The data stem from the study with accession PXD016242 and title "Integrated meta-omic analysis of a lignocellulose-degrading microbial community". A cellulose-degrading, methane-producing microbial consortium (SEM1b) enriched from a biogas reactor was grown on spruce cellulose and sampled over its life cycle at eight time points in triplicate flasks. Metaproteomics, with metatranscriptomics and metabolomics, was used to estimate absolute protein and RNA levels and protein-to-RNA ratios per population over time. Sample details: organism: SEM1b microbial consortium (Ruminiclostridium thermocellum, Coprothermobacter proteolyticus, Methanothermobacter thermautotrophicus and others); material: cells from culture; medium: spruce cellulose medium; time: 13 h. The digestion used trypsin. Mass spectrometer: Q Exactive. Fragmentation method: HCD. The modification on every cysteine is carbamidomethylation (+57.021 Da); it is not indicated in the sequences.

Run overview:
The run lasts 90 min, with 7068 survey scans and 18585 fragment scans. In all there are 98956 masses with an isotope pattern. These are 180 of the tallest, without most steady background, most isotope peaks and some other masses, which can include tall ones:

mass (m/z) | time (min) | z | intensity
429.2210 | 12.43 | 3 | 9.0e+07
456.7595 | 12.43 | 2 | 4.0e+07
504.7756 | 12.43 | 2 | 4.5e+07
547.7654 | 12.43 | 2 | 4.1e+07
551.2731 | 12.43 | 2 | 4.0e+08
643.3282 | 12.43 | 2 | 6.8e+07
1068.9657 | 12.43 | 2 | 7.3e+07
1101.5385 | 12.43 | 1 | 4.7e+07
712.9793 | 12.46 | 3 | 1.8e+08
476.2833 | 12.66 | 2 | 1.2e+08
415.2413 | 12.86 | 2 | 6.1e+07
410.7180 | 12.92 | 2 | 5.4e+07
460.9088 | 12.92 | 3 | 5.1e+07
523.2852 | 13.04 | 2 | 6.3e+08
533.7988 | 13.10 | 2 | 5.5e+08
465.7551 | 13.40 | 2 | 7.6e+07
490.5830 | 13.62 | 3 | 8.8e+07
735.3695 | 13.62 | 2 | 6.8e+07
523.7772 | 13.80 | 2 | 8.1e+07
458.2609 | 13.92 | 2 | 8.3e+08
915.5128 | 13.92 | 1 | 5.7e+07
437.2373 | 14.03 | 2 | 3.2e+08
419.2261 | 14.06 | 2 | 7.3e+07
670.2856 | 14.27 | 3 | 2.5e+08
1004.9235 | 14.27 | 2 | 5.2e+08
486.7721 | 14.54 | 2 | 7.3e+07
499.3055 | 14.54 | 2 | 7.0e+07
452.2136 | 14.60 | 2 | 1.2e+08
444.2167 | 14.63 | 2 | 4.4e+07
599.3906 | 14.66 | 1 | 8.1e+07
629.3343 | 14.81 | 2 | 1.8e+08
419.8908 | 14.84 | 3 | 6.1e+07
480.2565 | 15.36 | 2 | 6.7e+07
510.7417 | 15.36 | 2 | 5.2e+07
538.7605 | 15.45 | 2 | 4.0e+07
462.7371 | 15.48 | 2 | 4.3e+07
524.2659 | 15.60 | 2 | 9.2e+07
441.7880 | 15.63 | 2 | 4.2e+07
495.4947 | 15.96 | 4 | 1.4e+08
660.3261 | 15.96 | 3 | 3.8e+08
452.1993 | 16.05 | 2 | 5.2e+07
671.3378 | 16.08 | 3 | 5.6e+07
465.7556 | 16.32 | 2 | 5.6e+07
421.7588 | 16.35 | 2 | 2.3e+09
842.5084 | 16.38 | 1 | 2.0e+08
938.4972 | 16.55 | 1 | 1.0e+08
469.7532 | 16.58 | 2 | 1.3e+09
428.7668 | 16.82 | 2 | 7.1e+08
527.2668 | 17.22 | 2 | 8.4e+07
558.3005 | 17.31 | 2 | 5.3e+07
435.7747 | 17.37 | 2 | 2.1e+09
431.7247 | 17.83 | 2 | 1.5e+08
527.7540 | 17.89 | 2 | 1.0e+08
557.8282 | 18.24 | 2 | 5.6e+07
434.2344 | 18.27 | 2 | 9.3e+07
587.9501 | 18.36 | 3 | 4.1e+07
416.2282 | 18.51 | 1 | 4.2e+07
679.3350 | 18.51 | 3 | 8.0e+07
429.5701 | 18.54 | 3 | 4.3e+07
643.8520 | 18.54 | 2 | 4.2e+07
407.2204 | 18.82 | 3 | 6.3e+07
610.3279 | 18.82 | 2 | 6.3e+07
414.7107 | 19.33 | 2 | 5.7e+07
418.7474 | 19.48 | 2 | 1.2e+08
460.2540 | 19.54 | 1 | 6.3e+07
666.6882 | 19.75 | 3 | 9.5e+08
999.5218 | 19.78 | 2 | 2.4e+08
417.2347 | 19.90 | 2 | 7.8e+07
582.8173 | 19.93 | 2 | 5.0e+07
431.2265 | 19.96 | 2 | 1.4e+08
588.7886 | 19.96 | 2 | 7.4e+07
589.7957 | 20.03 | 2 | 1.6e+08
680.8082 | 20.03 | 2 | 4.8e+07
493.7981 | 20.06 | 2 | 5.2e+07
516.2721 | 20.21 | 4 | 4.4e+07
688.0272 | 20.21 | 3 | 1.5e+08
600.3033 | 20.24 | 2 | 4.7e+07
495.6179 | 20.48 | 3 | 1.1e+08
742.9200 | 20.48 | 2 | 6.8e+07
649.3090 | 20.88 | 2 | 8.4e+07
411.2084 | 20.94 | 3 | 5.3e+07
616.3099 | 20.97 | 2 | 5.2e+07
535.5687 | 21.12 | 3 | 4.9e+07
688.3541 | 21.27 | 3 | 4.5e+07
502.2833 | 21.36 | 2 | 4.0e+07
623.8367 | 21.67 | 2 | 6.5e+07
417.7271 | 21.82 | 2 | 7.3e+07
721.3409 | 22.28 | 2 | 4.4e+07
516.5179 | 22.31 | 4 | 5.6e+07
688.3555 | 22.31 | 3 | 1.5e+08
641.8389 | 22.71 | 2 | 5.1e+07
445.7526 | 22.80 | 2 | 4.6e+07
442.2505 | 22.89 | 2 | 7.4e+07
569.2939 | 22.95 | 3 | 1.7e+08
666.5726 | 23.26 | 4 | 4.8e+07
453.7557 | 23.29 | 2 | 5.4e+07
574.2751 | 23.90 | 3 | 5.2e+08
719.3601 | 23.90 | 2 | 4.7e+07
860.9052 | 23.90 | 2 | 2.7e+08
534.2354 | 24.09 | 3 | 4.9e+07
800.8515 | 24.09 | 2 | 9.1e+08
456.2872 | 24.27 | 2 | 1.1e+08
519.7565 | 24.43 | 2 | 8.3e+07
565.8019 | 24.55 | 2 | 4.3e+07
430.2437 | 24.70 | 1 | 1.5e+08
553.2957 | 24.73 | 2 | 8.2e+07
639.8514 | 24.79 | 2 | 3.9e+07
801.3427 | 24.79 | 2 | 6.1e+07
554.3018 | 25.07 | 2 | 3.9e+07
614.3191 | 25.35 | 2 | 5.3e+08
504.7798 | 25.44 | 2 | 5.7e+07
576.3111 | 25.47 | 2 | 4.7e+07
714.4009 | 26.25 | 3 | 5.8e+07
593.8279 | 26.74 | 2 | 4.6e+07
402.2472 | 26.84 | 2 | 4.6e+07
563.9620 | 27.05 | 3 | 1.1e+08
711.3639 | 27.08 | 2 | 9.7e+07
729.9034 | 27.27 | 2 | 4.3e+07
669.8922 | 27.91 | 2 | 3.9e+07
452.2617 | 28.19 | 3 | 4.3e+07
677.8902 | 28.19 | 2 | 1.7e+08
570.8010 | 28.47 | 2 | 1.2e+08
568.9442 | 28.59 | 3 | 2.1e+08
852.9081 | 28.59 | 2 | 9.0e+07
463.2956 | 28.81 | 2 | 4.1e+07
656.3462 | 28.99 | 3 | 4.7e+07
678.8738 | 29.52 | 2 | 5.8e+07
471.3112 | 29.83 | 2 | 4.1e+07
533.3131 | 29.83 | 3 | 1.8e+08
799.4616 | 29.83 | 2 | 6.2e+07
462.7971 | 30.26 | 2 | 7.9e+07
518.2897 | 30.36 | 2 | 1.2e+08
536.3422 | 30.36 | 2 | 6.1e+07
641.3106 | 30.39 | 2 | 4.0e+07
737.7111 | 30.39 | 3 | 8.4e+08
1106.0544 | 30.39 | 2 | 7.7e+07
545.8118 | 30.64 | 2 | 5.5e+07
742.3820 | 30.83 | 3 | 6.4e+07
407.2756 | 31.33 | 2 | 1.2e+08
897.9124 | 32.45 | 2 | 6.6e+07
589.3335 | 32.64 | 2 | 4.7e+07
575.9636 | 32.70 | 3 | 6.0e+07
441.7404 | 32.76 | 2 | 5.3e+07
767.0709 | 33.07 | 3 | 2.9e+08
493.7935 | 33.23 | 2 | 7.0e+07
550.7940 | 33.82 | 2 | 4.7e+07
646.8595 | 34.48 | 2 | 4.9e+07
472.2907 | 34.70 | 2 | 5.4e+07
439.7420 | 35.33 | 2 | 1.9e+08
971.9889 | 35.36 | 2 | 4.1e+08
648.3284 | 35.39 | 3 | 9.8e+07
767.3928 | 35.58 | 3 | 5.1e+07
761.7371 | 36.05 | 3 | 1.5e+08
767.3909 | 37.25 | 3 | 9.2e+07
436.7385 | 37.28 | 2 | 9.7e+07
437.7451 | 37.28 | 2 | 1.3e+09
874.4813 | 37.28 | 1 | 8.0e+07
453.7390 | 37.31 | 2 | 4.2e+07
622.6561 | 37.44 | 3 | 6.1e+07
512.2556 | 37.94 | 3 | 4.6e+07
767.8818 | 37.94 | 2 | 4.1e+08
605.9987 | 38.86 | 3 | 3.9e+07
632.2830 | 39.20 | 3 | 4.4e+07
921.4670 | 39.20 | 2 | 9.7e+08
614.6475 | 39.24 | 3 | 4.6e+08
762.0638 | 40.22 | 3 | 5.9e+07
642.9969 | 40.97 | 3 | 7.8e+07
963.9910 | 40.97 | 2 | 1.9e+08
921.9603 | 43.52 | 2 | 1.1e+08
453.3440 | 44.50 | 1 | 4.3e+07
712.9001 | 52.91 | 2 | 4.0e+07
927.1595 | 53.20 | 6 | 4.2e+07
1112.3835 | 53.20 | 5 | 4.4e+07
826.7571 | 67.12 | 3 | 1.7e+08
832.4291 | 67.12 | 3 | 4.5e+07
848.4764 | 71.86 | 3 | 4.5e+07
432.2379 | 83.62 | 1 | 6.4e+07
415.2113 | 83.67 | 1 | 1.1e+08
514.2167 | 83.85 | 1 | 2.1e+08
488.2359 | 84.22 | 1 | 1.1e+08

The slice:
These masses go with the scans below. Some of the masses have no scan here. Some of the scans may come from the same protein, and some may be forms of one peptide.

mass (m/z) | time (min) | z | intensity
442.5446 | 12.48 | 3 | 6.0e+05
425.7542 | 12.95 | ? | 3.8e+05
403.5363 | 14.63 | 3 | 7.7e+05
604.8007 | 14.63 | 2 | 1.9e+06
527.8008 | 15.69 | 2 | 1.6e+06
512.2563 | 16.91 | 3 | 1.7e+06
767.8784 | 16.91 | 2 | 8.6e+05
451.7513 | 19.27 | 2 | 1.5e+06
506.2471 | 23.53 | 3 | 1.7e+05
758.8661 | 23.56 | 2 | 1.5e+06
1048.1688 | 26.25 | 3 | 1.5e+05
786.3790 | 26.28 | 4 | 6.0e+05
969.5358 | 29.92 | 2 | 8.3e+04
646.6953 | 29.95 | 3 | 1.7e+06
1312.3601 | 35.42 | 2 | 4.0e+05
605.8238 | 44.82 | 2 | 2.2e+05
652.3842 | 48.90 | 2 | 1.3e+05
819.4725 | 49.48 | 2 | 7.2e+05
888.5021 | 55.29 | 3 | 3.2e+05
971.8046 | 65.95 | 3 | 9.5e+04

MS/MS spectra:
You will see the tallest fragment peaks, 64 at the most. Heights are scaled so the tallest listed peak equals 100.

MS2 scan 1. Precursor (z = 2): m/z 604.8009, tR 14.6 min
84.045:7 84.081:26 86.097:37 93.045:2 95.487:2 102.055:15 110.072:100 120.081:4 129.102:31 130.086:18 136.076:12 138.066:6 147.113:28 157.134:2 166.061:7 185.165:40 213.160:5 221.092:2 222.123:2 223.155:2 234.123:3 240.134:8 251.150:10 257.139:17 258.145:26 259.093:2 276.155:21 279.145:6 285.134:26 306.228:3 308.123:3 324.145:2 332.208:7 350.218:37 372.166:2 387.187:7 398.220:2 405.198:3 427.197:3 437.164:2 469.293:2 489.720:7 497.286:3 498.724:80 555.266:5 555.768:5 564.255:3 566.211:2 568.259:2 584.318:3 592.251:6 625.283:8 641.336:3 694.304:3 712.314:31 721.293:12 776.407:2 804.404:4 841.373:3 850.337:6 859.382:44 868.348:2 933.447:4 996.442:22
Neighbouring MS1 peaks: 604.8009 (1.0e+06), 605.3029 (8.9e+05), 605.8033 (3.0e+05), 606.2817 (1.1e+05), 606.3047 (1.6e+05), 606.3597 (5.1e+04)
Assignment: VIHFSGYEEK [0.99]
Peak assignments:
E-H2O immonium: 84.045
K-NH3 immonium: 84.081
L/I immonium: 86.097
E immonium: 102.055
H immonium: 110.072
F immonium: 120.081
y1-H2O: 129.102
y1-NH3: 130.086
Y immonium: 136.076
y1: 147.113
a2: 185.165
b2: 213.160
internal-GY: 221.092
internal-IH-CO: 223.155
internal-IH: 251.150
internal-HF-CO: 257.139
y2-H2O: 258.145
internal-EE: 259.093
y2: 276.155
internal-HF: 285.134
internal-SGY: 308.123
b3-H2O: 332.208
b3: 350.218
internal-HFS: 372.166
y3-H2O: 387.187
internal-IHF: 398.220
y3: 405.198
internal-SGYE: 437.164
a4: 469.293
y8-H2O++: 489.720
b4: 497.286
y8++: 498.724
y9++: 555.266
y9++ 13C: 555.768
y4: 568.259
b5: 584.318
y5: 625.283
b6: 641.336
y6-H2O: 694.304
y6: 712.314
a7: 776.407
b7: 804.404
y7-H2O: 841.373
y7: 859.382
b8: 933.447
y8: 996.442

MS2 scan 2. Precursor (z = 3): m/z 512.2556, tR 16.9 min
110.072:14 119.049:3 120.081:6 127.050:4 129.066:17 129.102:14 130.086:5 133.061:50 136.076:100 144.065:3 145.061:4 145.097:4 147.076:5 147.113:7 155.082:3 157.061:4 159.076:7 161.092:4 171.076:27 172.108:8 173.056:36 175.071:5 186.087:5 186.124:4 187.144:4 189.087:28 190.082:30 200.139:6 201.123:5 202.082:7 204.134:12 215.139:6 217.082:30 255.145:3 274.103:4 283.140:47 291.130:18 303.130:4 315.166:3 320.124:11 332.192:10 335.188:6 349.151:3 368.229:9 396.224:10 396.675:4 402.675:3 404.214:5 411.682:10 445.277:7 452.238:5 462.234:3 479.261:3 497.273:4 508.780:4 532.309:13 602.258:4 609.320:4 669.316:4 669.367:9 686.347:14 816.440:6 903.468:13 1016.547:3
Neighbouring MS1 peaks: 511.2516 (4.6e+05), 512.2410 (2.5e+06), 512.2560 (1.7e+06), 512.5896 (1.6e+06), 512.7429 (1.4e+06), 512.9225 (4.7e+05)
Assignment: TDTSNLSFHSLGAGK [0.99]
Peak assignments:
H immonium: 110.072
F immonium: 120.081
y1-H2O: 129.102
y1-NH3: 130.086
y1: 147.113
internal-GAG: 186.087
y2-H2O: 186.124
a2: 189.087
y2: 204.134
b2: 217.082
internal-TSN: 303.130
y4-NH3: 315.166
y4: 332.192
y7++: 335.188
y5: 445.277
y9++: 452.238
internal-NLSF: 462.234
y10++: 508.780
y6: 532.309
y12++: 609.320
y7: 669.367
y8: 816.440
y9: 903.468
y10: 1016.547

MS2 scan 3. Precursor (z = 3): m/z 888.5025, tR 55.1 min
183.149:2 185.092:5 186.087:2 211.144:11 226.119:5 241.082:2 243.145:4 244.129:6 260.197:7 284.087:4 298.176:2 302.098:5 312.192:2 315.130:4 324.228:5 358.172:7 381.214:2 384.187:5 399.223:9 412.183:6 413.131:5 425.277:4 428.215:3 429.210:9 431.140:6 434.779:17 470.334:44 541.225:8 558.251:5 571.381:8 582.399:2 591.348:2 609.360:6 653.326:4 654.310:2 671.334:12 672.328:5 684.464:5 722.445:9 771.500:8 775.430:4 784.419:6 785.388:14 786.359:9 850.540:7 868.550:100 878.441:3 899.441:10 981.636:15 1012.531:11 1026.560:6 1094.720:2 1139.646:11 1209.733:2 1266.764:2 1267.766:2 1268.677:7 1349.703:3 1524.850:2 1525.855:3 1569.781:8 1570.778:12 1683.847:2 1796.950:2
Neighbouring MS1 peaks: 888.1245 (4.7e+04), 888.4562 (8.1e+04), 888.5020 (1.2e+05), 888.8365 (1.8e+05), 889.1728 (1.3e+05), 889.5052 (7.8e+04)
Assignment: SGVNAELINKIEEGDIIPSLTPLIK [0.99]
Peak assignments:
internal-IP-CO: 183.149
internal-PS: 185.092
internal-NA: 186.087
internal-IP: 211.144
b3-H2O: 226.119
internal-NK: 243.145
b3: 244.129
y2: 260.197
internal-EGD-H2O: 284.087
internal-IPS: 298.176
internal-EGD: 302.098
internal-LTP: 312.192
internal-NAE: 315.130
internal-IIP: 324.228
b4: 358.172
internal-GDII: 399.223
b5-NH3: 412.183
internal-LTPL: 425.277
internal-NAEL: 428.215
b5: 429.210
internal-EEGD: 431.140
y8++: 434.779
y4: 470.334
b6-NH3: 541.225
b6: 558.251
y5: 571.381
internal-PSLTPL: 609.360
b7-H2O: 653.326
b7-NH3: 654.310
b7: 671.334
y6: 684.464
y7: 771.500
b8: 784.419
b15++: 785.388
y8-H2O: 850.540
y8: 868.550
y9: 981.636
b10: 1026.560
y10: 1094.720
b11: 1139.646
y11: 1209.733
y12: 1266.764
y12 13C: 1267.766
b12: 1268.677
y14: 1524.850
y14 13C: 1525.855
b15: 1569.781
b15 13C: 1570.778

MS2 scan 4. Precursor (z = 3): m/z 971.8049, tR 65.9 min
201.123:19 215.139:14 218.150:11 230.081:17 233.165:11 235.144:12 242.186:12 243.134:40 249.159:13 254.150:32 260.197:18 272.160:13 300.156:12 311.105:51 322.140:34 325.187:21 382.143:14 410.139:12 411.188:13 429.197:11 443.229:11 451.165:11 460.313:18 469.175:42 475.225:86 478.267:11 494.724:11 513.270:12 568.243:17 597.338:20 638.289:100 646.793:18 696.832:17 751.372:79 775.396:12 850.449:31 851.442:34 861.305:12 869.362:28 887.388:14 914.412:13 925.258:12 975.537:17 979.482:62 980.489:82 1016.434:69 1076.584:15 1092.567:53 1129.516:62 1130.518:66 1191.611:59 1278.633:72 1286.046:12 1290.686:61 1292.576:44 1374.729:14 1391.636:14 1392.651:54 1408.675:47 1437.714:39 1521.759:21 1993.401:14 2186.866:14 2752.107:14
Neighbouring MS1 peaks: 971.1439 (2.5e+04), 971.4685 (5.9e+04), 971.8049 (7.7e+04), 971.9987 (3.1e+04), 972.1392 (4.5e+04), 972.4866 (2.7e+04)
Assignment: LSSHEGEEFIYVLEGEIEVIYGQDR picked at isotope +2 [0.99]
Peak assignments:
b2: 201.123
internal-LEG: 300.156
internal-LEGE: 429.197
y4: 475.225
y5: 638.289
b11++: 646.793
y6: 751.372
y7: 850.449
b8: 869.362
y8: 979.482
y8 13C: 980.489
b9: 1016.434
y9: 1092.567
b10: 1129.516
b10 13C: 1130.518
y11: 1278.633
b11: 1292.576
b12: 1391.636
b12 13C: 1392.651

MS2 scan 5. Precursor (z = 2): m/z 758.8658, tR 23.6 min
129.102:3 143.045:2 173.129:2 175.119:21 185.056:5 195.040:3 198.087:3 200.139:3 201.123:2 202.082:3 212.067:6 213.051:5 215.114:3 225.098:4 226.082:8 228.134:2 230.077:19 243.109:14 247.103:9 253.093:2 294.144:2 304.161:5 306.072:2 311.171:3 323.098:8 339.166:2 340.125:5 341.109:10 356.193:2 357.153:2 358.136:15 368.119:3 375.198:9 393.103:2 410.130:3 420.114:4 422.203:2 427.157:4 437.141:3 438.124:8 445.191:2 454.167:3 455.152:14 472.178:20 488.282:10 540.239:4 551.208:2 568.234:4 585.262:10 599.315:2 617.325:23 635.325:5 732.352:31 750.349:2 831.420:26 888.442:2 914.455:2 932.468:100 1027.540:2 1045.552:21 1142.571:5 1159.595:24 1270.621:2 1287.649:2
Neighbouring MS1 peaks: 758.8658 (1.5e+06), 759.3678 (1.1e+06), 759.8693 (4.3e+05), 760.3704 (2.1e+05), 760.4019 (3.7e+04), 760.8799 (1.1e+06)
Assignment: DNQNITVDELAER [0.99]
Peak assignments:
internal-TV-CO: 173.129
y1: 175.119
internal-NI-CO: 200.139
internal-TV: 201.123
a2: 202.082
b2-H2O: 212.067
b2-NH3: 213.051
internal-NQ-CO: 215.114
internal-NI: 228.134
b2: 230.077
internal-NQ: 243.109
y2: 304.161
b3-H2O: 340.125
b3-NH3: 341.109
internal-QNI: 356.193
internal-NQN: 357.153
b3: 358.136
y3: 375.198
internal-TVDE: 445.191
b4-H2O: 454.167
b4-NH3: 455.152
b4: 472.178
y4: 488.282
b5-NH3: 568.234
b5: 585.262
y5-H2O: 599.315
y5: 617.325
y11-H2O++: 635.325
y6: 732.352
precursor-NH3++: 750.349
y7: 831.420
y8-H2O: 914.455
y8: 932.468
y9-H2O: 1027.540
y9: 1045.552
y10-NH3: 1142.571
y10: 1159.595
y11-NH3: 1270.621
y11: 1287.649

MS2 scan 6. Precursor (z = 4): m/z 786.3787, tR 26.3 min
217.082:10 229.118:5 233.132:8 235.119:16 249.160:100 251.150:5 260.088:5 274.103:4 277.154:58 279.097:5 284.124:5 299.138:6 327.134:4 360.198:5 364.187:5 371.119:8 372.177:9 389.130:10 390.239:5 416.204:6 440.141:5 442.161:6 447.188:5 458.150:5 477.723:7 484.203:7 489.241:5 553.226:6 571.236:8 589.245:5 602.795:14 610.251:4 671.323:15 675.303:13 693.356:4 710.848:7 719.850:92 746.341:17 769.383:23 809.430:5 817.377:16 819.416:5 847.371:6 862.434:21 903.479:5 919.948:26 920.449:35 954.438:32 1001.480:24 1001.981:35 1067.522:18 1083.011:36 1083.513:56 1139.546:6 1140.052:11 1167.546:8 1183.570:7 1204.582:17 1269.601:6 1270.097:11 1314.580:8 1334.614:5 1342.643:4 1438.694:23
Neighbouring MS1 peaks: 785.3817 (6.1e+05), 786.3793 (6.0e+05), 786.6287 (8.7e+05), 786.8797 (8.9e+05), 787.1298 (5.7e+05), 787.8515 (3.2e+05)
Assignment: YLLSEGDSIYYDSVVPHHLHAAGEENAR [0.99]
Peak assignments:
internal-SE: 217.082
internal-PH: 235.119
a2: 249.160
internal-HL: 251.150
internal-GDS: 260.088
internal-SEG: 274.103
b2: 277.154
internal-YD: 279.097
internal-YY-CO: 299.138
internal-YY: 327.134
y3: 360.198
internal-SIY: 364.187
internal-PHH: 372.177
internal-SEGD: 389.130
b3: 390.239
internal-YYD: 442.161
y9++: 477.723
y4: 489.241
y11++: 602.795
y12++: 671.323
y6: 675.303
internal-PHHLHA: 693.356
y13-H2O++: 710.848
y13++: 719.850
y7: 746.341
y14++: 769.383
y8: 817.377
y16++: 862.434
y17++: 919.948
y17++ 13C: 920.449
y9: 954.438
y18++: 1001.480
y18++ 13C: 1001.981
y10: 1067.522
y19++: 1083.011
y19++ 13C: 1083.513
y20++: 1139.546
y20++ 13C: 1140.052
y11: 1204.582
y13: 1438.694

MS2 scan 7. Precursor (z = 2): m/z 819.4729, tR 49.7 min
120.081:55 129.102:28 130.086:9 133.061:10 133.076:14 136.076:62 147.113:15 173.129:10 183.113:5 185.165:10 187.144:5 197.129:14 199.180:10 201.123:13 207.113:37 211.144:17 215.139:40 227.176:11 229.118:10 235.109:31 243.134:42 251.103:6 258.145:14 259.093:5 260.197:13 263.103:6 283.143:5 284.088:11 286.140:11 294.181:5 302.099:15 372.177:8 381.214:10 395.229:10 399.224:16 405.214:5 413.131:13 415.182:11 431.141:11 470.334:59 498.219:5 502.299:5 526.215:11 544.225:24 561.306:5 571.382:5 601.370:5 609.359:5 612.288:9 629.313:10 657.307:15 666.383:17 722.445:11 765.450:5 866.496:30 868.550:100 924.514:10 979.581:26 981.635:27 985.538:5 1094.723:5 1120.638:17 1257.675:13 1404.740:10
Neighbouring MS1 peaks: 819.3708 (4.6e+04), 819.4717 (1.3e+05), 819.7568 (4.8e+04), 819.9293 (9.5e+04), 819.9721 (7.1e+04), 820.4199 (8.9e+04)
Compared with scan 3, the neutral mass is about 1025.55 Da lighter. The peaks in common include scan 3's y2, y4, y5, y8, y9 and y10. Moved by the same mass: that scan's b15 to 544.225 (b5 here).
Assignment: IEEGDIIPSLTPLIK [0.99]
Peak assignments:
y1-H2O: 129.102
y1-NH3: 130.086
y1: 147.113
a2: 215.139
b2: 243.134
y2: 260.197
internal-EGD-H2O: 284.088
internal-GDI: 286.140
internal-EGD: 302.099
b3: 372.177
internal-GDII: 399.224
internal-EGDI: 415.182
internal-EEGD: 431.141
y4: 470.334
b5-H2O: 526.215
b5: 544.225
y5: 571.382
internal-PSLTPL: 609.359
a6: 629.313
b6: 657.307
y8: 868.550
y9: 981.635
y10: 1094.723

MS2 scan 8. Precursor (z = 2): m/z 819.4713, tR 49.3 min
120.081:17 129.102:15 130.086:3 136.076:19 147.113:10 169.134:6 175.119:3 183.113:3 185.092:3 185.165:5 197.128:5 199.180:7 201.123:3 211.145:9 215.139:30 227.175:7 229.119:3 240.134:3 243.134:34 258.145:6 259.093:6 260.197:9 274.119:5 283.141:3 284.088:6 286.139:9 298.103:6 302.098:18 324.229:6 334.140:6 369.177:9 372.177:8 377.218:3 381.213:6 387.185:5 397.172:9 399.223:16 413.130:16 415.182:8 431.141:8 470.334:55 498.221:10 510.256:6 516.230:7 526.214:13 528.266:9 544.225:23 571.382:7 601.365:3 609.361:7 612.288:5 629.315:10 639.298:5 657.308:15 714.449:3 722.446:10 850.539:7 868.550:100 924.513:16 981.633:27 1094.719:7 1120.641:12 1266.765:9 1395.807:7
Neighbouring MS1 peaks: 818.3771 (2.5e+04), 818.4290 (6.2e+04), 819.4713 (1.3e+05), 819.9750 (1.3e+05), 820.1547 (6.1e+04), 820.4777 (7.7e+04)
Same precursor as scan 7 and at about the same time. Shared peaks include scan 7's b6, y1, y2, y4, y5, y8, y9 and y10.
Assignment: IEEGDIIPSLTPLIK [0.99]
Peak assignments:
y1-H2O: 129.102
y1-NH3: 130.086
y1: 147.113
internal-SL-H2O: 183.113
internal-PS: 185.092
internal-II-CO: 199.180
internal-SL: 201.123
internal-IP: 211.145
a2: 215.139
internal-II: 227.175
internal-DI: 229.119
b2: 243.134
internal-EE: 259.093
y2: 260.197
internal-EGD-H2O: 284.088
internal-GDI: 286.139
internal-EGD: 302.098
internal-IIP: 324.229
b3: 372.177
internal-GDII: 399.223
internal-EGDI: 415.182
internal-EEGD: 431.141
y4: 470.334
a5: 516.230
b5-H2O: 526.214
b5: 544.225
y5: 571.382
internal-PSLTPL: 609.361
a6: 629.315
b6-H2O: 639.298
b6: 657.308
y8-H2O: 850.539
y8: 868.550
y9: 981.633
y10: 1094.719
y12: 1266.765
y13: 1395.807

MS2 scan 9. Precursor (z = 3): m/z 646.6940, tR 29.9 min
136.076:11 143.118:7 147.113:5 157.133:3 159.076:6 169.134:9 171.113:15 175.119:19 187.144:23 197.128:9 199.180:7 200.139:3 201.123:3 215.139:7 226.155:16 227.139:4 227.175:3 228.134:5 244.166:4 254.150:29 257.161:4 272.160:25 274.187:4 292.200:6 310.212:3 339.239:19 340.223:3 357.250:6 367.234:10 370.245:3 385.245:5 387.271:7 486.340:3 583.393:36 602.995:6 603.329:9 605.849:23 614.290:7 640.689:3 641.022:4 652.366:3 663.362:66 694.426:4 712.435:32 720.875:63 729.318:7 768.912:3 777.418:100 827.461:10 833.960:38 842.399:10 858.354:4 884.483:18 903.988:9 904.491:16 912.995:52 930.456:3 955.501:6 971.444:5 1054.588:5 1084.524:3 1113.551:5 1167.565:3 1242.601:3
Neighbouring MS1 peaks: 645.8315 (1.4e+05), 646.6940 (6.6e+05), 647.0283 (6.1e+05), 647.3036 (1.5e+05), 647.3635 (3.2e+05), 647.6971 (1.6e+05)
Assignment: LGTLLDDRVQDEPVIVR [0.99]
Peak assignments:
a2: 143.118
internal-GT: 159.076
internal-PV-CO: 169.134
b2: 171.113
y1: 175.119
internal-TL-CO: 187.144
internal-PV: 197.128
internal-LL-CO: 199.180
internal-VQ-CO: 200.139
internal-TL: 215.139
internal-LL: 227.175
internal-VQ: 228.134
a3: 244.166
b3-H2O: 254.150
y2-NH3: 257.161
b3: 272.160
y2: 274.187
y5++: 292.200
internal-PVI: 310.212
a4: 357.250
b4-H2O: 367.234
y3-NH3: 370.245
b4: 385.245
y3: 387.271
y4: 486.340
y5: 583.393
y10++: 605.849
precursor-H2O+++: 640.689
precursor-NH3+++: 641.022
y11++: 663.362
y6-H2O: 694.426
y6: 712.435
y12++: 720.875
y13-NH3++: 768.912
y13++: 777.418
y7: 827.461
y14++: 833.960
b8: 884.483
y16-H2O++: 903.988
y16-H2O++ 13C: 904.491
y16++: 912.995
y9: 1054.588

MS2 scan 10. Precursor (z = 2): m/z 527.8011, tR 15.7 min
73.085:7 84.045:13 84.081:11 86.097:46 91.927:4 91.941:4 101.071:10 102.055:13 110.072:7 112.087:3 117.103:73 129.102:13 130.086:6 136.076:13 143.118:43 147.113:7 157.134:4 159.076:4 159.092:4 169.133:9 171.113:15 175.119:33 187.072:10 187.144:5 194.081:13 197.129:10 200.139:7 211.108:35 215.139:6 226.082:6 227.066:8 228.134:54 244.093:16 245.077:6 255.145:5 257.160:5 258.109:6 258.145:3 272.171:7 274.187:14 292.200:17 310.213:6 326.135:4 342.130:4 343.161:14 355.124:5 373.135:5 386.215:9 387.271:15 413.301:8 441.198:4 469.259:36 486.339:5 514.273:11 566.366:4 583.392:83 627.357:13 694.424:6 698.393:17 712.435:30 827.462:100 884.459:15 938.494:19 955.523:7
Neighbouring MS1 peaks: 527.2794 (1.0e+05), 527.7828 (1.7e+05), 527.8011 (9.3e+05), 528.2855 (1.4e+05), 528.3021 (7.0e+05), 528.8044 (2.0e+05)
Compared with scan 9, this peptide measures about 883.47 Da lighter. Recurring here: scan 9's y1, y2, y3, y4, y5, y5++, y6 and y7.
Assignment: VQDEPVIVR [0.99]
Peak assignments:
E-H2O immonium: 84.045
L/I immonium: 86.097
Q immonium: 101.071
E immonium: 102.055
R-NH3 immonium: 112.087
internal-PV-CO: 169.133
y1: 175.119
internal-PV: 197.129
a2: 200.139
b2-NH3: 211.108
internal-DE-H2O: 227.066
b2: 228.134
internal-QD: 244.093
internal-DE: 245.077
y2-NH3: 257.160
y2: 274.187
y5++: 292.200
internal-PVI: 310.213
b3-NH3: 326.135
internal-DEP: 342.130
b3: 343.161
internal-QDE-H2O: 355.124
internal-QDE: 373.135
y3: 387.271
internal-DEPV: 441.198
y8-H2O++: 469.259
y4: 486.339
y5-NH3: 566.366
y5: 583.392
y6-H2O: 694.424
y6: 712.435
y7: 827.462
y8-NH3: 938.494
y8: 955.523
Probably co-isolated: GLGEALQNPR (2+), giving b2 171.113, y2 272.171, y3 386.215, y4 514.273, y5 627.357, y6 698.393, y8 884.459

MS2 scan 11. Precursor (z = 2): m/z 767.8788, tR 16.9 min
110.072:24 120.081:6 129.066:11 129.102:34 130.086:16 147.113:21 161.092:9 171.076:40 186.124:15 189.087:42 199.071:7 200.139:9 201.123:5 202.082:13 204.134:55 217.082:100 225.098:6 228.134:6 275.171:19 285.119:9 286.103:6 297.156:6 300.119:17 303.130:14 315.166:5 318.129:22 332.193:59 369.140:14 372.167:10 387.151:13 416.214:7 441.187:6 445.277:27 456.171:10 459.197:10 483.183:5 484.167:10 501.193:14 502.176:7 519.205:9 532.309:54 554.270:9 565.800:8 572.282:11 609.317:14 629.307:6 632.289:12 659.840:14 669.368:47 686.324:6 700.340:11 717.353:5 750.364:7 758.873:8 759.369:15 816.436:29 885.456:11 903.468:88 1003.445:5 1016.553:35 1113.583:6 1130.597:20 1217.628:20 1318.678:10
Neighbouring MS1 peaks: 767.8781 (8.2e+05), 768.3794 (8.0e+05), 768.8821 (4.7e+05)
Same neutral mass as scan 2, at another charge and at about the same time. Shared peaks include scan 2's y4, y5, y6, y7, y8, y9, y10 and y12++.
Assignment: TDTSNLSFHSLGAGK [0.99]
Peak assignments:
H immonium: 110.072
F immonium: 120.081
internal-GA: 129.066
y1-H2O: 129.102
y1-NH3: 130.086
y1: 147.113
y2-H2O: 186.124
a2: 189.087
b2-H2O: 199.071
internal-NL-CO: 200.139
internal-LS: 201.123
internal-SN: 202.082
y2: 204.134
b2: 217.082
internal-HS: 225.098
internal-NL: 228.134
y3: 275.171
internal-TSN-H2O: 285.119
b3-H2O: 300.119
internal-TSN: 303.130
y4-NH3: 315.166
b3: 318.129
y4: 332.193
internal-SFH: 372.167
b4-H2O: 387.151
internal-TSNL: 416.214
y5: 445.277
internal-SFHS: 459.197
b5-H2O: 501.193
b5-NH3: 502.176
b5: 519.205
y6: 532.309
y11++: 565.800
y12++: 609.317
b6: 632.289
y13++: 659.840
y7: 669.368
y14++: 717.353
precursor-H2O++: 758.873
precursor-NH3++: 759.369
y8: 816.436
y9-H2O: 885.456
y9: 903.468
b9: 1003.445
y10: 1016.553
y11: 1130.597
y12: 1217.628
y13: 1318.678

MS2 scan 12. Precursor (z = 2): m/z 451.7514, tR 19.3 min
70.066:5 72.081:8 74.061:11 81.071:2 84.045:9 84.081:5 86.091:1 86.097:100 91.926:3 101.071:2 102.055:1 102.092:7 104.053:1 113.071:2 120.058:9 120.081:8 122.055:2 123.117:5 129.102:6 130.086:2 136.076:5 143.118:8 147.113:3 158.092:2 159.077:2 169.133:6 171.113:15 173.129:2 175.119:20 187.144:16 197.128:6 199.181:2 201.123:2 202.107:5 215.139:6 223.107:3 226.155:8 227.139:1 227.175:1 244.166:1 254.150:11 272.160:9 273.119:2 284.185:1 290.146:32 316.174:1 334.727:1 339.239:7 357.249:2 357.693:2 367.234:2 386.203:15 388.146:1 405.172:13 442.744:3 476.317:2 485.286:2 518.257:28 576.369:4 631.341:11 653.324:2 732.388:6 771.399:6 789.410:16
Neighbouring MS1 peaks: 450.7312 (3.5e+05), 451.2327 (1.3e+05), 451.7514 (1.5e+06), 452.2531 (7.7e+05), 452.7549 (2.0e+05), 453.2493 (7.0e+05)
Compared with scan 9, the neutral mass is about 1035.57 Da lighter. Recurring here: scan 9's b2, b3 and y1. Shifted by that mass, divided by the ion's charge: scan 9's y14++ to 316.174 (y5++ here).
Assignment: LGTLLDDR [0.99]
Peak assignments:
T immonium: 74.061
L/I immonium: 86.097
a2: 143.118
y1-NH3: 158.092
internal-GT: 159.077
b2: 171.113
y1: 175.119
internal-TL-CO: 187.144
internal-TL-H2O: 197.128
internal-LL-CO: 199.181
internal-TL: 215.139
internal-LL: 227.175
a3: 244.166
b3-H2O: 254.150
b3: 272.160
y2-NH3: 273.119
y2: 290.146
y5++: 316.174
y6-H2O++: 357.693
b4-H2O: 367.234
y7-H2O++: 386.203
y3-NH3: 388.146
y3: 405.172
precursor-H2O++: 442.744
y4: 518.257
y5: 631.341
y6: 732.388
y7-H2O: 771.399
y7: 789.410

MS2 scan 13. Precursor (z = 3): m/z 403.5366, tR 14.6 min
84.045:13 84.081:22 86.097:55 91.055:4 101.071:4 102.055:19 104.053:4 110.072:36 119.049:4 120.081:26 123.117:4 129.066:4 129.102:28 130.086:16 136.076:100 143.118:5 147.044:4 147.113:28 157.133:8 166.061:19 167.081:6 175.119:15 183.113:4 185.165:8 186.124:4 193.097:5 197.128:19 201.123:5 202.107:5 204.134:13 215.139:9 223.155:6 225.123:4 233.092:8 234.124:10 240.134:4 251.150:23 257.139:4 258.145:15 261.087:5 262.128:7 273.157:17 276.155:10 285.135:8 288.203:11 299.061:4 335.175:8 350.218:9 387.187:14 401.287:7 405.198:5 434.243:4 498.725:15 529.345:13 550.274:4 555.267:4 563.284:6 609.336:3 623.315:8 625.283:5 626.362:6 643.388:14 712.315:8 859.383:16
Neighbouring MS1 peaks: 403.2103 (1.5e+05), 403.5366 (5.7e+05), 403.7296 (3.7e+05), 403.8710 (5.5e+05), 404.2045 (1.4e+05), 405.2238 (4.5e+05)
Same neutral mass as scan 1, in a different charge state and at about the same time. Recurring here: scan 1's y1, y2, y3, y5, y6, y7, y8++ and y9++.
Assignment: VIHFSGYEEK [0.99]
Peak assignments:
E-H2O immonium: 84.045
K-NH3 immonium: 84.081
L/I immonium: 86.097
E immonium: 102.055
H immonium: 110.072
F immonium: 120.081
y1-H2O: 129.102
y1-NH3: 130.086
Y immonium: 136.076
y1: 147.113
a2: 185.165
internal-IH-CO: 223.155
internal-IH: 251.150
internal-HF-CO: 257.139
y2-H2O: 258.145
y2: 276.155
internal-HF: 285.135
b3: 350.218
y3-H2O: 387.187
y3: 405.198
y8++: 498.725
y9++: 555.267
y5: 625.283
y6: 712.315
y7: 859.383

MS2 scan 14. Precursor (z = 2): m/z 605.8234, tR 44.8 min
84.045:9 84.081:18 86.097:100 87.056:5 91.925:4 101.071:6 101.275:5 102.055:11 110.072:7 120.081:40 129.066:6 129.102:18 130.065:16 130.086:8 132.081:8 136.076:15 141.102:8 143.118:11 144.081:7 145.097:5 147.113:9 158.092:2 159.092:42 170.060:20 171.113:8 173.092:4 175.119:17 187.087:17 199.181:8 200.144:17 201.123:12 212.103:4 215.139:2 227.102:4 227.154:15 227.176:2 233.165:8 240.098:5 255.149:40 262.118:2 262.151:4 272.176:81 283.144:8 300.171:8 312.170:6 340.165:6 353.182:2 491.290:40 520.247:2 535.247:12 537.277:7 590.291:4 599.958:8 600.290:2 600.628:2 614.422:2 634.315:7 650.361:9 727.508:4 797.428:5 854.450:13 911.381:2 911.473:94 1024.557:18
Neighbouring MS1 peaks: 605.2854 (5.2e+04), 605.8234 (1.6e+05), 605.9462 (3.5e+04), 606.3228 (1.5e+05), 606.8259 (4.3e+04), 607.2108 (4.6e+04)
Assignment: WIGGFLTNFR [0.99]
Peak assignments:
L/I immonium: 86.097
N immonium: 87.056
F immonium: 120.081
internal-IG-CO: 143.118
y1-NH3: 158.092
W immonium: 159.092
internal-IG: 171.113
y1: 175.119
internal-LT: 215.139
internal-NF: 262.118
a2: 272.176
b2: 300.171
y4-NH3: 520.247
y4: 537.277
y5: 650.361
y6: 797.428
y7: 854.450
y8: 911.473
y9: 1024.557

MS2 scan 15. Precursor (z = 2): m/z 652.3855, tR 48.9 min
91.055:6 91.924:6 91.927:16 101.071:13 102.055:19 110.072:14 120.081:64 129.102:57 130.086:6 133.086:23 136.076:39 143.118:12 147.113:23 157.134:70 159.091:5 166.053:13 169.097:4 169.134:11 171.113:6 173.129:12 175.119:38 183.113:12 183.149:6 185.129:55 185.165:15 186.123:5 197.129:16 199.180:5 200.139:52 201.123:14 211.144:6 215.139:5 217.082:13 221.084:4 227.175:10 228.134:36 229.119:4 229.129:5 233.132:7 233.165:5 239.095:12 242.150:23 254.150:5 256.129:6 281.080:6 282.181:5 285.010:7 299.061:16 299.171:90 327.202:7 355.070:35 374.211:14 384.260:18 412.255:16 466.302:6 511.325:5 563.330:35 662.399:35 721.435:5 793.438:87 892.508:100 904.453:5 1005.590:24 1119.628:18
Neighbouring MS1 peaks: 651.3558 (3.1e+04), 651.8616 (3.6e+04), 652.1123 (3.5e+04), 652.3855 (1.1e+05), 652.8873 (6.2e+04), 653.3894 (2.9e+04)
Assignment: ALNIVMVGFLAR [0.99]
Peak assignments:
F immonium: 120.081
a2: 157.134
y1: 175.119
b2: 185.129
internal-LN-CO: 200.139
internal-LN: 228.134
y2-NH3: 229.129
b3: 299.171
internal-NIV: 327.202
a4: 384.260
b4: 412.255
b5: 511.325
y5: 563.330
y6: 662.399
y7: 793.438
y8: 892.508
y9: 1005.590
y10: 1119.628

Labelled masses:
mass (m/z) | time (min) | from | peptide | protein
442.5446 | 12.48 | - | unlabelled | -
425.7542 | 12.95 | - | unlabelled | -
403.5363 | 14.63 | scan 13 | VIHFSGYEEK | Helix-turn-helix domain-containing protein (A0A7J4MVZ3)
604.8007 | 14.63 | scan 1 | VIHFSGYEEK | Helix-turn-helix domain-containing protein (A0A7J4MVZ3)
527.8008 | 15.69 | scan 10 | VQDEPVIVR | Helix-turn-helix domain-containing protein (A0A7J4MVZ3)
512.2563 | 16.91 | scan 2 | TDTSNLSFHSLGAGK | Helix-turn-helix domain-containing protein (A0A7J4MVZ3)
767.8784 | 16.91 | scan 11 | TDTSNLSFHSLGAGK | Helix-turn-helix domain-containing protein (A0A7J4MVZ3)
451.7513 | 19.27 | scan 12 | LGTLLDDR | Helix-turn-helix domain-containing protein (A0A7J4MVZ3)
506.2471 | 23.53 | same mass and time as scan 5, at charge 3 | DNQNITVDELAER | Helix-turn-helix domain-containing protein (A0A7J4MVZ3)
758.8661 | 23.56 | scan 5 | DNQNITVDELAER | Helix-turn-helix domain-containing protein (A0A7J4MVZ3)
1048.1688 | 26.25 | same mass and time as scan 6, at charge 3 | YLLSEGDSIYYDSVVPHHLHAAGEENAR | Helix-turn-helix domain-containing protein (A0A7J4MVZ3)
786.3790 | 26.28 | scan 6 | YLLSEGDSIYYDSVVPHHLHAAGEENAR | Helix-turn-helix domain-containing protein (A0A7J4MVZ3)
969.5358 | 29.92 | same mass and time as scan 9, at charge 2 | LGTLLDDRVQDEPVIVR | Helix-turn-helix domain-containing protein (A0A7J4MVZ3)
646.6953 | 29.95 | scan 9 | LGTLLDDRVQDEPVIVR | Helix-turn-helix domain-containing protein (A0A7J4MVZ3)
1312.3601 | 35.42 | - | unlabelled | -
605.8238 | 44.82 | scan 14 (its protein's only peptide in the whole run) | WIGGFLTNFR | rpsB (rests on one peptide)
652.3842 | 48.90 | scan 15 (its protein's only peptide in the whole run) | ALNIVMVGFLAR | iorB (rests on one peptide)
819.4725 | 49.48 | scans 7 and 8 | IEEGDIIPSLTPLIK | Helix-turn-helix domain-containing protein (A0A7J4MVZ3)
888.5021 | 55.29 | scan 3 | SGVNAELINKIEEGDIIPSLTPLIK | Helix-turn-helix domain-containing protein (A0A7J4MVZ3)
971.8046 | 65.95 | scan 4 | LSSHEGEEFIYVLEGEIEVIYGQDR picked at isotope +2 | Helix-turn-helix domain-containing protein (A0A7J4MVZ3)

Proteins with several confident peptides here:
- Scans 1, 2, 3, 4, 5, 6, 7, 8, 9, 10, 11, 12 and 13: 10 peptides of Helix-turn-helix domain-containing protein (HA285_04210, A0A7J4MVZ3, Methanothermobacter thermautotrophicus). These scans cover residues 15-52, 61-77, 84-108 and 129-181 of its 190 residues.